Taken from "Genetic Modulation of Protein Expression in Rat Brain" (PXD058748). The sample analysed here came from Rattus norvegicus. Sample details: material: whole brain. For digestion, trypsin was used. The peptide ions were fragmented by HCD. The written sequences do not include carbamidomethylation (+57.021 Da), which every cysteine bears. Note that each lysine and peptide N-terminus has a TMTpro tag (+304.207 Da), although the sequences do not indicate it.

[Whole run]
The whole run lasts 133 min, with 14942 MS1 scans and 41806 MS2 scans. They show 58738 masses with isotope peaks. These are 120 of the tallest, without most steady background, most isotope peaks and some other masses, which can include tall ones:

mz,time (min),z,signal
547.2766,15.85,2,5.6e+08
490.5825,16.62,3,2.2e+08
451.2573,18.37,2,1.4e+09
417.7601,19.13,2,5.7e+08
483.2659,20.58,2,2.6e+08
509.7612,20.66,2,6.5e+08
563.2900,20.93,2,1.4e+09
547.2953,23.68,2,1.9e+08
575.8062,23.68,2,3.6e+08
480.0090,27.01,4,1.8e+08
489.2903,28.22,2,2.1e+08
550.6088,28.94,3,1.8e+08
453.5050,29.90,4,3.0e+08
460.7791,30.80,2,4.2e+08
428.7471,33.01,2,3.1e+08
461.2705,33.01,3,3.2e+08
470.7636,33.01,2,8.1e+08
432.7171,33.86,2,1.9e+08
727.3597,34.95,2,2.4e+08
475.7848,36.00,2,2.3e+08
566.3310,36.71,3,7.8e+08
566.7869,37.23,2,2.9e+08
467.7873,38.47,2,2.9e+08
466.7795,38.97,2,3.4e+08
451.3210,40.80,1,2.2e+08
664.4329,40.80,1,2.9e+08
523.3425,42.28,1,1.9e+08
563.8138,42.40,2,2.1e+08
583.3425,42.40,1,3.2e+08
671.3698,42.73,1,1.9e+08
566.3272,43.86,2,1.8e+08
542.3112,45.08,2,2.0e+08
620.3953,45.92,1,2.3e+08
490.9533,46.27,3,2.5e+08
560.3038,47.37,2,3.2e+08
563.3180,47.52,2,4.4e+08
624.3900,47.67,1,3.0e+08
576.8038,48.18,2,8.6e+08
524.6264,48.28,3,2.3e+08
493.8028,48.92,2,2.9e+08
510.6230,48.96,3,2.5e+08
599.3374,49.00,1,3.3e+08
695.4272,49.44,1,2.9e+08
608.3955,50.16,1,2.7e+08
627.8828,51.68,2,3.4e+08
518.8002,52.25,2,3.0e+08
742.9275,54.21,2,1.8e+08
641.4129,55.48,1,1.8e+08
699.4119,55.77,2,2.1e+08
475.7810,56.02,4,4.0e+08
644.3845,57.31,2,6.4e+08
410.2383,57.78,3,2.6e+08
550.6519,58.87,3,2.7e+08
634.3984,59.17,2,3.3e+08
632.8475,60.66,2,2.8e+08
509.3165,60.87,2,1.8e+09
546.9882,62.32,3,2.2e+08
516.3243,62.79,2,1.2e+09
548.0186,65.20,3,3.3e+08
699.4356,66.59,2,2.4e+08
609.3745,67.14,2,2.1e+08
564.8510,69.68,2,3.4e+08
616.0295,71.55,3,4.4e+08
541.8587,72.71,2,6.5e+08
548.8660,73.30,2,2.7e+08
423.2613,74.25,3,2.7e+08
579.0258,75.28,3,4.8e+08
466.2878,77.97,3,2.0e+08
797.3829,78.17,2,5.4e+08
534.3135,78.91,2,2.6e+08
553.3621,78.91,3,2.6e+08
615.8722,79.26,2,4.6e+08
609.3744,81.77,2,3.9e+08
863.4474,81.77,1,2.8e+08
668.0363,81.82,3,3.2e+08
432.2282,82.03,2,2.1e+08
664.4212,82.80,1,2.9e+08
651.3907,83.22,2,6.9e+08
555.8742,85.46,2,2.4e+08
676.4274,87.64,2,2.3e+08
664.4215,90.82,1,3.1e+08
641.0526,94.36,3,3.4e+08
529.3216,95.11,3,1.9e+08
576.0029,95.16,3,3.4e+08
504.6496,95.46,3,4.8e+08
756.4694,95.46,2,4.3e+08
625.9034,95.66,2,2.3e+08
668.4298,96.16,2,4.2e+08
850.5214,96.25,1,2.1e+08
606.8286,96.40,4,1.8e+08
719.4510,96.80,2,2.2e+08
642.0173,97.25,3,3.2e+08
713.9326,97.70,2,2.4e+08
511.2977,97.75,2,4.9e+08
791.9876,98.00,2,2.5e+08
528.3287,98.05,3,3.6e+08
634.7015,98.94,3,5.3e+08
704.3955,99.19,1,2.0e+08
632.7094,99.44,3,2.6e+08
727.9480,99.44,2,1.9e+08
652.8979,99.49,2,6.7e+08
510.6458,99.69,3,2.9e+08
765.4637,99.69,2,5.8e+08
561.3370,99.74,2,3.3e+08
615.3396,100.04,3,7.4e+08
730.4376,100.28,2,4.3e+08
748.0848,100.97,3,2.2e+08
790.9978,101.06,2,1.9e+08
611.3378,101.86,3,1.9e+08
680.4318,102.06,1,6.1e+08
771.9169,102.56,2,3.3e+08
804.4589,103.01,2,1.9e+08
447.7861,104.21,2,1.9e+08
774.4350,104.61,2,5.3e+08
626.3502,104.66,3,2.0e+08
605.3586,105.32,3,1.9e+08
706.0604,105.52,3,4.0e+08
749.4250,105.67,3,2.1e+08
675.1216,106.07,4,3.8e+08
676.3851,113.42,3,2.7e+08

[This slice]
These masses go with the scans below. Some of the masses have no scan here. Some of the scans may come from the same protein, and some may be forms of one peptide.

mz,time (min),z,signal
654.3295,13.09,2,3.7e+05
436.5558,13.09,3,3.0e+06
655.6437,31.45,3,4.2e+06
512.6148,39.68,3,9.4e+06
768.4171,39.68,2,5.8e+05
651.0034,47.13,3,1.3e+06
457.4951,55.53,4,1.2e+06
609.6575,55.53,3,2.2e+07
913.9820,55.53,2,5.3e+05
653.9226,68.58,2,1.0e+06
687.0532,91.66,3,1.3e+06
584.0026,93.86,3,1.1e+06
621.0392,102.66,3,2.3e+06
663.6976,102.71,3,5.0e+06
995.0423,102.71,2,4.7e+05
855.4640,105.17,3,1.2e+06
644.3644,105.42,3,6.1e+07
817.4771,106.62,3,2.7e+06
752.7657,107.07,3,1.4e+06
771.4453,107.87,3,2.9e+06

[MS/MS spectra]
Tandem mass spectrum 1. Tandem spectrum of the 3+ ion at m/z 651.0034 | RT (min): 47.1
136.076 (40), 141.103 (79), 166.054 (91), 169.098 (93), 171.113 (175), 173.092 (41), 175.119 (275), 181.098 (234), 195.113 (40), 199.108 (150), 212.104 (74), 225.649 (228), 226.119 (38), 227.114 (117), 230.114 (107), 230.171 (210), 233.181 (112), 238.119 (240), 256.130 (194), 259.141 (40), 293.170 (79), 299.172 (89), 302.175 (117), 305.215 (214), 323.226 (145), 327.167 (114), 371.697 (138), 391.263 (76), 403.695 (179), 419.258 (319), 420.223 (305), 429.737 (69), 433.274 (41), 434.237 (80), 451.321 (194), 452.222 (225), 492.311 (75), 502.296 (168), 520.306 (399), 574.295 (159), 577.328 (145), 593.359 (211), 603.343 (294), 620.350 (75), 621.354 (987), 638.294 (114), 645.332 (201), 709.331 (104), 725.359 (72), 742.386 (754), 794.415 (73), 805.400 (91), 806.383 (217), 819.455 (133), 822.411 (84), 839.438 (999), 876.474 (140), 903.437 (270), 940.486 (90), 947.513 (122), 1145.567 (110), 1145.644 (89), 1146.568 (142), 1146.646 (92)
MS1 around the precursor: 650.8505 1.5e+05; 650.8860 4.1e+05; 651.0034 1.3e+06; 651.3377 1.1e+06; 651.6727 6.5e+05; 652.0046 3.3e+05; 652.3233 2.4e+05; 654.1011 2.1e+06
Fragment annotation:
141.103 internal PA-28
169.098 internal PA
171.113 internal TP-28
173.092 internal AT
175.119 y1
181.098 internal TP-18
195.113 internal PP
199.108 internal TP
212.104 internal TGA-18
226.119 internal PAG
230.114 internal TGA
238.119 internal PTG-18
256.130 internal PTG
259.141 y2-17
305.215 cleaved tag
327.167 internal PTGA
371.697 y8-64^2
391.263 a1
403.695 y8^2
419.258 b1
420.223 y9-64^2
434.237 y4
452.222 y9^2
492.311 a2
502.296 b2-18
520.306 b2
574.295 y6-64
593.359 a3
603.343 b3-18
621.354 b3
638.294 y6
645.332 prec-17^3
709.331 y7
742.386 y8-64
806.383 y8
819.455 b5
839.438 y9-64
876.474 b6
903.437 y9
940.486 y10-64
947.513 b7
Suggested sequence: NTTPTGATPPAGM(+15.99)ASTR, probability 0.99

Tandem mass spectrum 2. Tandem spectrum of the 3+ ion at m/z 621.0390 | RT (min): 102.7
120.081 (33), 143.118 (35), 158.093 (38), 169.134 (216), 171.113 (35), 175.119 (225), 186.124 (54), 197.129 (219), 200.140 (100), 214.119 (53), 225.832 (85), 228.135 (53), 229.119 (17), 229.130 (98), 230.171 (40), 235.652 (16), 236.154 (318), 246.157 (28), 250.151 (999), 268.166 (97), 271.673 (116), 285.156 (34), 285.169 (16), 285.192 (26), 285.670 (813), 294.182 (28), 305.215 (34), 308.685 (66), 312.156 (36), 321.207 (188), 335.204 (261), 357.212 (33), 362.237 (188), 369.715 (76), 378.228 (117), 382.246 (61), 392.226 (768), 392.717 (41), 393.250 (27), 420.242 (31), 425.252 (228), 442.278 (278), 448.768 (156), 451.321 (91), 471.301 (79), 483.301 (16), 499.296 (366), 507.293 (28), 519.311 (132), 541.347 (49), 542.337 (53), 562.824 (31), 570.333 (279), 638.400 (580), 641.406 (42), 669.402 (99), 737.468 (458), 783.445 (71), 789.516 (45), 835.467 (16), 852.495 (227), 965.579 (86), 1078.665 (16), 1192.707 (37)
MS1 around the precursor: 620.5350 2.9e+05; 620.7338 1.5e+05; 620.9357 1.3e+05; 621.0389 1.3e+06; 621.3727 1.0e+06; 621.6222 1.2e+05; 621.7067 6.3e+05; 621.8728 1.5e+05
Fragment annotation:
143.118 internal AV-28
158.093 y1-17
169.134 internal VP-28
171.113 internal AV
175.119 y1
186.124 internal VN-28
197.129 internal VP
200.140 internal NL-28
214.119 internal VN
228.135 internal NL
229.119 internal LD
229.130 y2-17
246.157 y2
250.151 b2^2
268.166 internal PVA
285.156 internal AVN
285.670 b3^2
294.182 internal PVP
305.215 cleaved tag
312.156 internal DVP
335.204 b4^2
362.237 b1
392.226 b5^2
393.250 internal VPVP
425.252 y4-17
442.278 y4
448.768 b6^2
471.301 a2
499.296 b2
541.347 y5
542.337 a3
562.824 b8^2
570.333 b3
638.400 y6
641.406 a4
669.402 b4
737.468 y7
783.445 b5
835.467 y8-17
852.495 y8
965.579 y9
1078.665 y10
1192.707 y11
Suggested sequence: GHAVNLLDVPVPVAR, probability 0.99

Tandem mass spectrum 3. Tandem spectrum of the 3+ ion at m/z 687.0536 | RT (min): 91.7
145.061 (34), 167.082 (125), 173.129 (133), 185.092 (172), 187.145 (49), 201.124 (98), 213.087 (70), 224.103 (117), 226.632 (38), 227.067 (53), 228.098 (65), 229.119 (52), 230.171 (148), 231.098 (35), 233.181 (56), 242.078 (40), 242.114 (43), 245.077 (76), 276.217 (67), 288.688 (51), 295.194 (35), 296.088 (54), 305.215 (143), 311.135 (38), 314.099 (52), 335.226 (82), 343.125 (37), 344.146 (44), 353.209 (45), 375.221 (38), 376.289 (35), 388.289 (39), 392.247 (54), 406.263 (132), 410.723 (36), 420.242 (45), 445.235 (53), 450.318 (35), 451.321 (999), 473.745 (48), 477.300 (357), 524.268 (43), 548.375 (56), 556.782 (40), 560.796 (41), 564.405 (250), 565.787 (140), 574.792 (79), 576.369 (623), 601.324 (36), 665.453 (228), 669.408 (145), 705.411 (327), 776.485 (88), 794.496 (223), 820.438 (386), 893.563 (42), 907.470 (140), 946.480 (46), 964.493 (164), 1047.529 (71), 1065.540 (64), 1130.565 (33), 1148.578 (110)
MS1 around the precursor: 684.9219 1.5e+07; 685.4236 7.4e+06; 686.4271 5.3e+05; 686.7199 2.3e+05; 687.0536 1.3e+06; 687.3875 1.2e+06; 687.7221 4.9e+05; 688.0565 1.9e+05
Fragment annotation:
145.061 internal SG
173.129 internal TV-28
201.124 internal TV
213.087 internal ET-18
227.067 internal ED-18
229.119 internal VE
231.098 internal ET
245.077 internal ED
305.215 cleaved tag
344.146 internal VED
406.263 b1
451.321 y1
477.300 b2
548.375 a3
564.405 y2
576.369 b3
665.453 y3
705.411 b4
776.485 y4-18
794.496 y4
820.438 b5
893.563 y5
907.470 b6
946.480 b7-18
964.493 b7
1047.529 b8-18
1065.540 b8
1148.578 b9-18
Suggested sequence: TAVEDSGTTVETIK, probability 0.99

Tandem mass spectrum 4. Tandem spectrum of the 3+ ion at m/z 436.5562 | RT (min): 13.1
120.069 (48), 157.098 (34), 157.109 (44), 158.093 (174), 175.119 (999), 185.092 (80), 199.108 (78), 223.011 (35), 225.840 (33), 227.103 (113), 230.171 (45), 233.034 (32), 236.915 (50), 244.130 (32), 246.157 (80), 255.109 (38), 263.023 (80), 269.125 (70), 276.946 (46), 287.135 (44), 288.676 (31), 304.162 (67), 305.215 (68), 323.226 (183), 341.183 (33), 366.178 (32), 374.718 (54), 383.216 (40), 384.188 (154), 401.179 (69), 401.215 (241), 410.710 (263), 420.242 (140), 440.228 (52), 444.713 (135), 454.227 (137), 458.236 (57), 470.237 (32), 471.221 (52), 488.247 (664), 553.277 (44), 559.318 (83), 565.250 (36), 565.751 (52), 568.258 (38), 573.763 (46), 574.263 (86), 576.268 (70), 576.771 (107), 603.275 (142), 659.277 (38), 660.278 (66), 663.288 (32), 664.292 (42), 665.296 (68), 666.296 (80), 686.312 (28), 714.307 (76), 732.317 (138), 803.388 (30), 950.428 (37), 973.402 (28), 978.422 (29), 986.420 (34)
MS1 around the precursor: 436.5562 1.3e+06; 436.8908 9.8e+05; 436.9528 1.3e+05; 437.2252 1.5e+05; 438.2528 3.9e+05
Fragment annotation:
157.098 internal SP-28
157.109 y1-18
158.093 y1-17
175.119 y1
185.092 internal SP
199.108 internal PE-28
227.103 internal PE
287.135 y2-17
288.676 b2^2
304.162 y2
305.215 cleaved tag
384.188 y3-17
401.179 internal RED
401.215 y3
410.710 b4^2
420.242 b1
444.713 y7^2
454.227 b5^2
470.237 y4-18
471.221 y4-17
488.247 y4
559.318 b2-17
603.275 y5
714.307 y6-18
732.317 y6
803.388 b4-17
Suggested sequence: DREDSPER, probability 0.99

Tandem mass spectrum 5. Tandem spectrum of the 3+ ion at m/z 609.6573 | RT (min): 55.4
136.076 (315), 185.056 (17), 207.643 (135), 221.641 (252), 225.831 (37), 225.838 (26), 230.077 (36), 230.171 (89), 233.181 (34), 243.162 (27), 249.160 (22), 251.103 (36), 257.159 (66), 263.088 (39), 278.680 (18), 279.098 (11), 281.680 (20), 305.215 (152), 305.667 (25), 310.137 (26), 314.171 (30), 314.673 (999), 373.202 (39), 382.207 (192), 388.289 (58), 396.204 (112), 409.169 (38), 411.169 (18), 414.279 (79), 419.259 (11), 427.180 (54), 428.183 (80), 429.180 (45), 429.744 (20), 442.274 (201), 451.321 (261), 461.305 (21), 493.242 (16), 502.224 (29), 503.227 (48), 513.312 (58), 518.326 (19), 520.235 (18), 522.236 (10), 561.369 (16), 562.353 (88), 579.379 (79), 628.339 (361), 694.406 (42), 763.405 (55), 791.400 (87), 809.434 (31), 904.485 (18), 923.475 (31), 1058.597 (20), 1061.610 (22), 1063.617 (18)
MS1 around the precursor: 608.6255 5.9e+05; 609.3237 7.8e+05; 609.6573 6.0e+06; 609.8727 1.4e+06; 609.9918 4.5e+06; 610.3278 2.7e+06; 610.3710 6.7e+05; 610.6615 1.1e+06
Fragment annotation:
136.076 imm. Y
221.641 b1^2
230.077 internal ND
251.103 internal DY-28
257.159 b2^2
279.098 internal DY
281.680 y2-17^2
305.215 cleaved tag
305.667 b3-18^2
314.673 b3^2
396.204 b4^2
414.279 a1
442.274 b1
451.321 y1
513.312 b2
561.369 y2-18
562.353 y2-17
579.379 y2
628.339 b3
694.406 y3
763.405 a4
791.400 b4
809.434 y4
904.485 b5
923.475 y5
Suggested sequence: HADYLNDDQK, probability 0.99

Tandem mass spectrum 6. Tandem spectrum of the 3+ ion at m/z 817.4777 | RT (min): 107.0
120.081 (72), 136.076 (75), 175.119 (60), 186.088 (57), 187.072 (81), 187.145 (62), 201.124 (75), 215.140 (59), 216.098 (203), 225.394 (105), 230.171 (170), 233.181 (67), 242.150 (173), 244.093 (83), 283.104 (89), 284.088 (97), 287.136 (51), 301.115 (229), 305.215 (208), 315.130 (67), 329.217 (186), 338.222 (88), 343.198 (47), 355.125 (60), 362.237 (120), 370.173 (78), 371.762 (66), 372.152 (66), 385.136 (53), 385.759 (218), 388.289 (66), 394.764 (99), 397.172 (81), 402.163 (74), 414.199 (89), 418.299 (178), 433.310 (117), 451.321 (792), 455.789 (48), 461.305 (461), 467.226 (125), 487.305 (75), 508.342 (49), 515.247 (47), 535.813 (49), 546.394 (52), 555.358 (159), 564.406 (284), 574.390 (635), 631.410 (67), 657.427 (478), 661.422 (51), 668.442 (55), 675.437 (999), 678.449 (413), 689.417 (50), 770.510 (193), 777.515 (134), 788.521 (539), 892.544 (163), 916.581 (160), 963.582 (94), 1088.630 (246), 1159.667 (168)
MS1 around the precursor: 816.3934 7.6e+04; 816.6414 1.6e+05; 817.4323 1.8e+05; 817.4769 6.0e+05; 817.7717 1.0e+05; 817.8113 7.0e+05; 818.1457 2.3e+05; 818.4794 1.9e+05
Fragment annotation:
186.088 internal QG
187.072 internal DA
187.145 internal LT-28
201.124 internal LS
215.140 internal LT
216.098 internal SQ
242.150 internal LQ
244.093 internal GDA
287.136 internal SQA
301.115 internal QGD
305.215 cleaved tag
315.130 internal QAD
343.198 internal TLQ
362.237 b1
372.152 internal QGDA
402.163 internal SQAD
414.199 internal LQGD
433.310 a2
451.321 y1
461.305 b2
546.394 a3
564.406 y2
574.390 b3
657.427 b4-18
661.422 y3-17
675.437 b4
678.449 y3
770.510 b5-18
777.515 y4
788.521 b5
892.544 y5
916.581 b6
963.582 y6
1088.630 b8
1159.667 b9
Suggested sequence: GVLTLQGDALSQADVNLK, probability 0.99

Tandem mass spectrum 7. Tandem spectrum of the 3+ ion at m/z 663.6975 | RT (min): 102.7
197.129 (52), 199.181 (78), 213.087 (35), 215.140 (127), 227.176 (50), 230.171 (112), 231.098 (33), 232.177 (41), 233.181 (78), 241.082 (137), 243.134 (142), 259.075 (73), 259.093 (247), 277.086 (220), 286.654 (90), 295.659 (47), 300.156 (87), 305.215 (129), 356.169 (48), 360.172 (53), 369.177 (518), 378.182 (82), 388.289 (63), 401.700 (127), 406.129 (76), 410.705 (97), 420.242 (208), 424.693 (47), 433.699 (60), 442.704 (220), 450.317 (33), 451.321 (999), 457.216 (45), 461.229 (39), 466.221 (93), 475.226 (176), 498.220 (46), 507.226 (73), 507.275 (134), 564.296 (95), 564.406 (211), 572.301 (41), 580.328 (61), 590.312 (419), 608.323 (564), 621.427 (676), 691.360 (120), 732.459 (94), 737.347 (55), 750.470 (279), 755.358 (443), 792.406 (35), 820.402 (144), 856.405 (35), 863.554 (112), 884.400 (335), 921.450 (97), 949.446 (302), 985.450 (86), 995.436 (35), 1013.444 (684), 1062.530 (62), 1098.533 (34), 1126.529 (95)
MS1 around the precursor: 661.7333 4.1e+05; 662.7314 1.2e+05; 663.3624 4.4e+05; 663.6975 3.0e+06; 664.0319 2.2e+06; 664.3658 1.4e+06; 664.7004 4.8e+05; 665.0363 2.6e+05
Fragment annotation:
199.181 internal IL-28
215.140 internal EI-28
227.176 internal IL
231.098 internal EE-28
241.082 internal EE-18
243.134 internal EI
259.075 internal M(+15.99)E-18
259.093 internal EE
277.086 internal M(+15.99)E
300.156 internal LEG
305.215 cleaved tag
406.129 internal M(+15.99)EE
420.242 b1
451.321 y1
507.275 b2
564.406 y2
580.328 a3
590.312 b3-18
608.323 b3
621.427 y3
691.360 b4-64
732.459 y4-18
737.347 b4-18
750.470 y4
755.358 b4
820.402 b5-64
856.405 a5
863.554 y5
884.400 b5
949.446 b6-64
985.450 a6
995.436 b6-18
1013.444 b6
1062.530 b7-64
1098.533 a7
1126.529 b7
Suggested sequence: DSTM(+15.99)EEILEGLK, probability 0.99

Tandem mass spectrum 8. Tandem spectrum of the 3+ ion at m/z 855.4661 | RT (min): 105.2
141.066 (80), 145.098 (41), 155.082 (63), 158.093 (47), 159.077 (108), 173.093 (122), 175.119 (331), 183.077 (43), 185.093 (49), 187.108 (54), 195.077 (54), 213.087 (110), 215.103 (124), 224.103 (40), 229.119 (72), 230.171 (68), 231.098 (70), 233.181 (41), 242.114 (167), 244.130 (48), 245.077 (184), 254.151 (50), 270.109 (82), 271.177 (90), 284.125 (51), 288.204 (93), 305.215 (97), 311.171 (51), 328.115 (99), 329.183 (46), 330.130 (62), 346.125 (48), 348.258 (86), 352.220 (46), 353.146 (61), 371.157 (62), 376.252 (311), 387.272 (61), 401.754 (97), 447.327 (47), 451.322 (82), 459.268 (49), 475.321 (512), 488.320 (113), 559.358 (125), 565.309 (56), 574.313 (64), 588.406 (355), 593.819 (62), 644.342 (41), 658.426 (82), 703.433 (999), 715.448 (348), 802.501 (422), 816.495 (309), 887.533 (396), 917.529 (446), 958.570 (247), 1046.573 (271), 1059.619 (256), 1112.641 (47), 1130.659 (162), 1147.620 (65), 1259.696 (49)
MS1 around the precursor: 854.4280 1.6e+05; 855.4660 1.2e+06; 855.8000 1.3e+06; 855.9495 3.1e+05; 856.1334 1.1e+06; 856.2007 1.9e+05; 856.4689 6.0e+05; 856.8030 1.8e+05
Fragment annotation:
141.066 internal TG-18
145.098 internal AT-28
155.082 internal AT-18
158.093 y1-17
159.077 internal TG
173.093 internal AT
175.119 y1
187.108 internal DV-28
213.087 internal ET-18
215.103 internal DV
229.119 internal LD
231.098 internal ET
244.130 internal ATA
245.077 internal DE
271.177 y2-17
288.204 y2
305.215 cleaved tag
328.115 internal DET-18
329.183 internal ATGV
330.130 internal DVD
346.125 internal DET
348.258 a1
376.252 b1
387.272 y3
447.327 a2
475.321 b2
488.320 y4
559.358 y5
588.406 b3
658.426 y6
703.433 b4
715.448 y7
802.501 b5
816.495 y8
887.533 y9
917.529 b6
958.570 y10
1046.573 b7
1059.619 y11
1112.641 y12-18
1130.659 y12
1147.620 b8
1259.696 y13
Suggested sequence: AVLDVDETGTEATAATGVATVIR, probability 0.99

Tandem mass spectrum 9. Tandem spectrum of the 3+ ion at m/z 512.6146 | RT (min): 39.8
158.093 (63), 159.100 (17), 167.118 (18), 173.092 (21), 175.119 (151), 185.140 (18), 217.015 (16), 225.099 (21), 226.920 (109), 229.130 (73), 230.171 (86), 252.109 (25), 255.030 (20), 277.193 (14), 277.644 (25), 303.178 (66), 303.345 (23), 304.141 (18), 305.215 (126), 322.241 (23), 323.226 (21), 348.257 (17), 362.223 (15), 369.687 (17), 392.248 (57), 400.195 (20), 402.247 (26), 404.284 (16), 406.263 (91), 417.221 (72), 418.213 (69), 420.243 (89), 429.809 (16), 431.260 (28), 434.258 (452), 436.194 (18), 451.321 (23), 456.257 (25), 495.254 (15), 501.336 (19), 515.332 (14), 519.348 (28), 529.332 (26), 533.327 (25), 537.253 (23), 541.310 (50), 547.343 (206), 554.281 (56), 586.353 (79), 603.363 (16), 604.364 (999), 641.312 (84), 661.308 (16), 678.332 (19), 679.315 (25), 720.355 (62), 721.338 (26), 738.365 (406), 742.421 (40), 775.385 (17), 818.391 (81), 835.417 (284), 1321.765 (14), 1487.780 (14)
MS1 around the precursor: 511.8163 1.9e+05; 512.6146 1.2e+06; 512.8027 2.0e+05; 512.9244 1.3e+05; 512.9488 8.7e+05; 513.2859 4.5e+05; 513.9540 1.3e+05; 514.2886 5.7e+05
Fragment annotation:
158.093 y1-17
175.119 y1
225.099 internal SH
252.109 internal HN
277.644 y5^2
303.178 y3
305.215 cleaved tag
369.687 y7^2
400.195 y4-17
406.263 a1
417.221 y4
418.213 y8^2
434.258 b1
436.194 internal PSHN
495.254 y10^2
519.348 a2
529.332 b2-18
537.253 y5-17
547.343 b2
554.281 y5
586.353 b3-18
604.364 b3
641.312 y6
720.355 y7-18
721.338 y7-17
738.365 y7
818.391 y8-17
835.417 y8
Suggested sequence: ELGPPPSHNAGR, probability 0.99

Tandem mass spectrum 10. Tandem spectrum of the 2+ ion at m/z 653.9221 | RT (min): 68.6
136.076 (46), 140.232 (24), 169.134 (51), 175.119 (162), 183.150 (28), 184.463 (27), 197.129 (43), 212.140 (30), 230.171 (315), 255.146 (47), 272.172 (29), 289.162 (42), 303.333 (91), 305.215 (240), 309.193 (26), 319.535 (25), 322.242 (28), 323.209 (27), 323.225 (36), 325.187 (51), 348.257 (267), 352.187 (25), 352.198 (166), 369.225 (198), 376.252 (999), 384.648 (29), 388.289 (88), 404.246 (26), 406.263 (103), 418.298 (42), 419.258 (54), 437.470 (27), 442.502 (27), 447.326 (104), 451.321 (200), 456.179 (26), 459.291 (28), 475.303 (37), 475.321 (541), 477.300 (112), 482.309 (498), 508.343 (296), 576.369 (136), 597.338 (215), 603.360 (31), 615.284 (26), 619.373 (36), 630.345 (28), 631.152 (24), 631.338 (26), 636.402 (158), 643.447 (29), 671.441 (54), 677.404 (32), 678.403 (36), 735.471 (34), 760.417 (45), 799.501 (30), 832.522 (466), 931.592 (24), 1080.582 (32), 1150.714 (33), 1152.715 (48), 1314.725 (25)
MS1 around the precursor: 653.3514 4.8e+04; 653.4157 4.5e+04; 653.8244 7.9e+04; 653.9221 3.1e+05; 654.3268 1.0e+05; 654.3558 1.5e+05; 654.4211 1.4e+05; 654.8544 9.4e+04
Fragment annotation:
169.134 internal VP-28
197.129 internal VP
305.215 cleaved tag
325.187 internal PVQ
348.257 a1
376.252 b1
447.326 a2
451.321 y1
475.321 b2
508.343 y2
619.373 y3-17
636.402 y3
643.447 a4
671.441 b4
735.471 y4
799.501 b5
832.522 y5
931.592 y6
Suggested sequence: AVPVQGK, probability 0.99

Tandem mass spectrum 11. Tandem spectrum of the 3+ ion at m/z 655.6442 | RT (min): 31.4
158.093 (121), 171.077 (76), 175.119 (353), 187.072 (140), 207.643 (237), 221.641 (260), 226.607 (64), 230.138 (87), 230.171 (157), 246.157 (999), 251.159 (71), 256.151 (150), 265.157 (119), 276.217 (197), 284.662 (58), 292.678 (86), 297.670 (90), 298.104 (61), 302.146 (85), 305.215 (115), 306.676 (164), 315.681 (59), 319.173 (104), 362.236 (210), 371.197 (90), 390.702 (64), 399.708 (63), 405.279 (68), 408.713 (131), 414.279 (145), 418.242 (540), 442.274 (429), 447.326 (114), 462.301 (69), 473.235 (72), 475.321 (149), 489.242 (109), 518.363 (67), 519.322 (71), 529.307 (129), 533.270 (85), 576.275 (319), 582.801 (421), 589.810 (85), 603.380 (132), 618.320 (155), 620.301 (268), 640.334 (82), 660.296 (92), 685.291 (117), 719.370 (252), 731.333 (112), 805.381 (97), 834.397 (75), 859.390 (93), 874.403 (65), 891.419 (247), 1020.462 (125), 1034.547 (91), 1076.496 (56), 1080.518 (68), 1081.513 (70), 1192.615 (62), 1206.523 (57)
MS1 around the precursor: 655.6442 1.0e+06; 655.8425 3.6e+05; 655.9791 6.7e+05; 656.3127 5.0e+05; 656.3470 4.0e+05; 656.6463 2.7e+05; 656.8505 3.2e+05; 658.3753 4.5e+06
Fragment annotation:
158.093 y1-17
175.119 y1
187.072 internal EG
221.641 b1^2
256.151 b2-18^2
265.157 b2^2
302.146 y3-17
305.215 cleaved tag
306.676 b3-18^2
315.681 b3^2
319.173 y3
371.197 b4-18^2
399.708 b5-18^2
408.713 b5^2
414.279 a1
418.242 y4
442.274 b1
473.235 b6^2
529.307 b2
533.270 y5
620.301 y6
719.370 y7
834.397 y8
891.419 y9
1020.462 y10
1206.523 y12
Suggested sequence: HSTEGEEGDVSDVGSR, probability 0.99

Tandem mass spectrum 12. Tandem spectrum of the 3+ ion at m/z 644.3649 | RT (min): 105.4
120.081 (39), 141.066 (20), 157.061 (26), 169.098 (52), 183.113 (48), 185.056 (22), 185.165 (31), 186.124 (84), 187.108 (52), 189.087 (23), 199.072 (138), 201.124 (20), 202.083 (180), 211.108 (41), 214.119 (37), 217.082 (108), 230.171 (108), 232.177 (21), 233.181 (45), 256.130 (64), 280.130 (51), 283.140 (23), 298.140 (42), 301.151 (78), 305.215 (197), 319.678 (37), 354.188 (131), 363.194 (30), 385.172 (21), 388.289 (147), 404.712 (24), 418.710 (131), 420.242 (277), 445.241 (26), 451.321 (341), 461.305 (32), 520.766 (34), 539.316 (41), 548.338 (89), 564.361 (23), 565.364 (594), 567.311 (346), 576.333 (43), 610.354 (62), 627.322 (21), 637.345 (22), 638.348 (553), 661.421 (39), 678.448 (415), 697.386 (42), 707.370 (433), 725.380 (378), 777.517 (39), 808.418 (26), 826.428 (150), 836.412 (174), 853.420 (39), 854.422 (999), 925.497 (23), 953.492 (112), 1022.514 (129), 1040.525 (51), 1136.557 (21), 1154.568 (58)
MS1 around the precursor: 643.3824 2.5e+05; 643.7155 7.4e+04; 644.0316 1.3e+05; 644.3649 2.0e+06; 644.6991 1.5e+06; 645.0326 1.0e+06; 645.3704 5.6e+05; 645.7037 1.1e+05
Fragment annotation:
120.081 imm. F
169.098 internal VS-18
186.124 internal NV-28
187.108 internal VS
189.087 internal SE-28
199.072 internal SE-18
202.083 internal SN
214.119 internal NV
217.082 internal SE
283.140 internal VSN-18
301.151 internal VSN
305.215 cleaved tag
420.242 b1
451.321 y1
539.316 a2
548.338 y2-17
565.364 y2
567.311 b2
610.354 a3
638.348 b3
661.421 y3-17
678.448 y3
697.386 a4
707.370 b4-18
725.380 b4
777.517 y4
826.428 a5
836.412 b5-18
854.422 b5
925.497 a6
953.492 b6
1022.514 b7-18
1040.525 b7
1136.557 b8-18
1154.568 b8
Suggested sequence: DFASEVSNVLNK, probability 0.99

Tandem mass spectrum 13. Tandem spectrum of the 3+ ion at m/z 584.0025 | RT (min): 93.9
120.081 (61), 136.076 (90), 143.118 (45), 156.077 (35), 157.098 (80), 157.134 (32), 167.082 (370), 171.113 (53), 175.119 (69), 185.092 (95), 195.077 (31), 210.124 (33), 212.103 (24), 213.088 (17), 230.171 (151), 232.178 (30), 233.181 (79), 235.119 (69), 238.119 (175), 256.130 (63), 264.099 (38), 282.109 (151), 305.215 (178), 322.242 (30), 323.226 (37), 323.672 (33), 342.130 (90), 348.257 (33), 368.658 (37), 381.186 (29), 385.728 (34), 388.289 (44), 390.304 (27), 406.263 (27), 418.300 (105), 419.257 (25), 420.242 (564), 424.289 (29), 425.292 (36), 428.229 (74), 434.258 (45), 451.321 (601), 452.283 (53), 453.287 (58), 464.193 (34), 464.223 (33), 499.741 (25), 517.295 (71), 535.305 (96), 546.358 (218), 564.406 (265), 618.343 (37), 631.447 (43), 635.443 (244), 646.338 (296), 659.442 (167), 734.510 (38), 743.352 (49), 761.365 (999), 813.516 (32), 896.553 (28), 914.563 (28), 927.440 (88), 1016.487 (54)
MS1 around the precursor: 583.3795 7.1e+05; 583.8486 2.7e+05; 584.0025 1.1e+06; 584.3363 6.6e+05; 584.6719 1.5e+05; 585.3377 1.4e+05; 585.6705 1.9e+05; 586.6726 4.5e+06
Fragment annotation:
143.118 internal AV-28
157.098 internal PS-28
167.082 internal PS-18
171.113 internal AV
185.092 internal PS
213.088 internal DP
238.119 internal PSA-18
256.130 internal PSA
305.215 cleaved tag
342.130 internal PED
420.242 b1
451.321 y1
517.295 b2
564.406 y2
618.343 a3
635.443 y3
646.338 b3
734.510 y4
743.352 b4-18
761.365 b4
927.440 b6-18
1016.487 b7
Suggested sequence: DPEDPSAVALK, probability 0.99

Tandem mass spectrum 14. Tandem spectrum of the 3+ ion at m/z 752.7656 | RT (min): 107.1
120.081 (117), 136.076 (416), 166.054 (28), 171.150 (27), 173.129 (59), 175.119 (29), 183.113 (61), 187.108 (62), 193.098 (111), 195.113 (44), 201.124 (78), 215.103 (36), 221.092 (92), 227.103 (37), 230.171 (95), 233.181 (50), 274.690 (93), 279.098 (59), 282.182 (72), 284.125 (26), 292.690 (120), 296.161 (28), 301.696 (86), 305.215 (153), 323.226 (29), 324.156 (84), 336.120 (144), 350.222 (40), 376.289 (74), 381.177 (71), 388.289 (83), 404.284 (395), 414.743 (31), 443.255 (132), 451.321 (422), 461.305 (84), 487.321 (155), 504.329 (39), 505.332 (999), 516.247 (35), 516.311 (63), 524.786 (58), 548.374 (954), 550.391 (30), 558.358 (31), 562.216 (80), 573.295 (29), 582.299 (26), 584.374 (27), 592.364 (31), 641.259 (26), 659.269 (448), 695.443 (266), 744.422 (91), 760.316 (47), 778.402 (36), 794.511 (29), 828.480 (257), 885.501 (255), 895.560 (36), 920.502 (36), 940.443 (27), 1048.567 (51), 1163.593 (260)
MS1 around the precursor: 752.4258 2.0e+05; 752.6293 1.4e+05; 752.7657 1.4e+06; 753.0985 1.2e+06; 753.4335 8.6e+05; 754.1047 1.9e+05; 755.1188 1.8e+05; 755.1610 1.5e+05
Fragment annotation:
120.081 imm. F
136.076 imm. Y
173.129 internal VT-28
183.113 internal VT-18
187.108 internal DV-28
193.098 internal GY-28
195.113 internal PP
201.124 internal VT
215.103 internal DV
221.092 internal GY
227.103 internal PE
274.690 y2^2
279.098 internal YD
284.125 internal PEG
296.161 internal TPP
305.215 cleaved tag
324.156 internal PPE
336.120 internal GYD
376.289 a1
381.177 internal PPEG
404.284 b1
451.321 y1
487.321 b2-18
505.332 b2
548.374 y2
562.216 internal PEGYD
584.374 b3-18
659.269 internal PPEGYD
695.443 y3
794.511 y4
828.480 b5
885.501 b6
895.560 y5
1048.567 b7
1163.593 b8
Suggested sequence: VTPPEGYDVVTVFPK, probability 0.99

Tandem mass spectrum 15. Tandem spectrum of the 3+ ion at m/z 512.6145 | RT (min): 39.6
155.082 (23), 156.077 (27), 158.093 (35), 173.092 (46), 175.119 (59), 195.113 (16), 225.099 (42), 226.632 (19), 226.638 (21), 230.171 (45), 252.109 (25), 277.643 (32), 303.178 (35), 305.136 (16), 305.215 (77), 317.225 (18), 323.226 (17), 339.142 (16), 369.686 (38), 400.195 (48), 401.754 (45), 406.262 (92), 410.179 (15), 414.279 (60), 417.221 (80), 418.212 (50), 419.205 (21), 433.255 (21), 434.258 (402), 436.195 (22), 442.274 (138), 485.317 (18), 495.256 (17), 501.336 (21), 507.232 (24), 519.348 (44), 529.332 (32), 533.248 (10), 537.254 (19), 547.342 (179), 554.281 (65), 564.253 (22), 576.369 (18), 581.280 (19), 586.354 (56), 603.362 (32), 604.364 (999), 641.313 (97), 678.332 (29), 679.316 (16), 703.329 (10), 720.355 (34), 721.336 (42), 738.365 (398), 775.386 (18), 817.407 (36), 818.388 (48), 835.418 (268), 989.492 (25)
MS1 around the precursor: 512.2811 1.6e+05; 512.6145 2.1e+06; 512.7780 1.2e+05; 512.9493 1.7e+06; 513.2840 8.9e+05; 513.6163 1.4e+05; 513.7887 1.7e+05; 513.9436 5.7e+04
The same precursor as scan 9 and at about the same time. The peaks in common include that scan's y4, y5, y5^2, y6, y7, y7^2, y8 and y8^2.
Fragment annotation:
155.082 internal GP
158.093 y1-17
175.119 y1
195.113 internal PP
225.099 internal SH
252.109 internal HN
277.643 y5^2
303.178 y3
305.215 cleaved tag
339.142 internal SHN
369.686 y7^2
400.195 y4-17
406.262 a1
410.179 internal SHNA
417.221 y4
418.212 y8^2
419.205 internal PPSH
434.258 b1
436.195 internal PSHN
507.232 internal PSHNA
519.348 a2
529.332 b2-18
533.248 internal PPSHN
537.254 y5-17
547.342 b2
554.281 y5
564.253 internal PSHNAG
576.369 a3
586.354 b3-18
604.364 b3
641.313 y6
720.355 y7-18
721.336 y7-17
738.365 y7
817.407 y8-18
818.388 y8-17
835.418 y8
989.492 y10
Suggested sequence: ELGPPPSHNAGR, probability 0.99

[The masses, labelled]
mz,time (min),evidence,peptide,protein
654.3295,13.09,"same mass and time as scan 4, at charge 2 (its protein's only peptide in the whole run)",DREDSPER,Clint1 (rests on one peptide)
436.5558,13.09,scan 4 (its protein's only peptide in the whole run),DREDSPER,Clint1 (rests on one peptide)
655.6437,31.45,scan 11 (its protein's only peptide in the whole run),HSTEGEEGDVSDVGSR,Fbxo41 (rests on one peptide)
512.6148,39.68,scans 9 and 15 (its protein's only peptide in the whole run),ELGPPPSHNAGR,Slc41a3 (rests on one peptide)
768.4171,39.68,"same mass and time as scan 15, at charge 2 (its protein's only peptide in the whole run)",ELGPPPSHNAGR,Slc41a3 (rests on one peptide)
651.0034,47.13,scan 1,NTTPTGATPPAGM(+15.99)ASTR,Map4
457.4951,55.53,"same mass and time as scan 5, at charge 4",HADYLNDDQK,a variant or close relative of Myo5a
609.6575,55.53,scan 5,HADYLNDDQK,a variant or close relative of Myo5a
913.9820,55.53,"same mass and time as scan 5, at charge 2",HADYLNDDQK,a variant or close relative of Myo5a
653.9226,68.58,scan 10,AVPVQGK,Map4
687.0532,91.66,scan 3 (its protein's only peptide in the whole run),TAVEDSGTTVETIK,Rnf20 (rests on one peptide)
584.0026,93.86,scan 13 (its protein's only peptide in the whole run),DPEDPSAVALK,Pi4kb (rests on one peptide)
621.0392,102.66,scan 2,GHAVNLLDVPVPVAR,Dnm1l
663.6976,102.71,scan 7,DSTM(+15.99)EEILEGLK,Serpina3l
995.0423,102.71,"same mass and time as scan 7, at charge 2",DSTM(+15.99)EEILEGLK,Serpina3l
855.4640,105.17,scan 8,AVLDVDETGTEATAATGVATVIR,Serpina3l
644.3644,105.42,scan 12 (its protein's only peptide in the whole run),DFASEVSNVLNK,Stam (rests on one peptide)
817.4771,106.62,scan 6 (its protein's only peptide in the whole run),GVLTLQGDALSQADVNLK,Rogdi (rests on one peptide)
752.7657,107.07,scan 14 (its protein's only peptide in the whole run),VTPPEGYDVVTVFPK,Pdlim1 (rests on one peptide)
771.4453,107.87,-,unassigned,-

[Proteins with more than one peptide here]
- Scans 1 and 10: 2 peptides of Microtubule-associated protein (Map4, A0A8I5ZRQ1). These scans cover residues 144-150 and 624-640 of its 904 residues.
- Scans 7 and 8: 2 peptides of Serine protease inhibitor A3L (Serpina3l, P05544). These scans cover residues 89-100 and 357-379 of its 413 residues.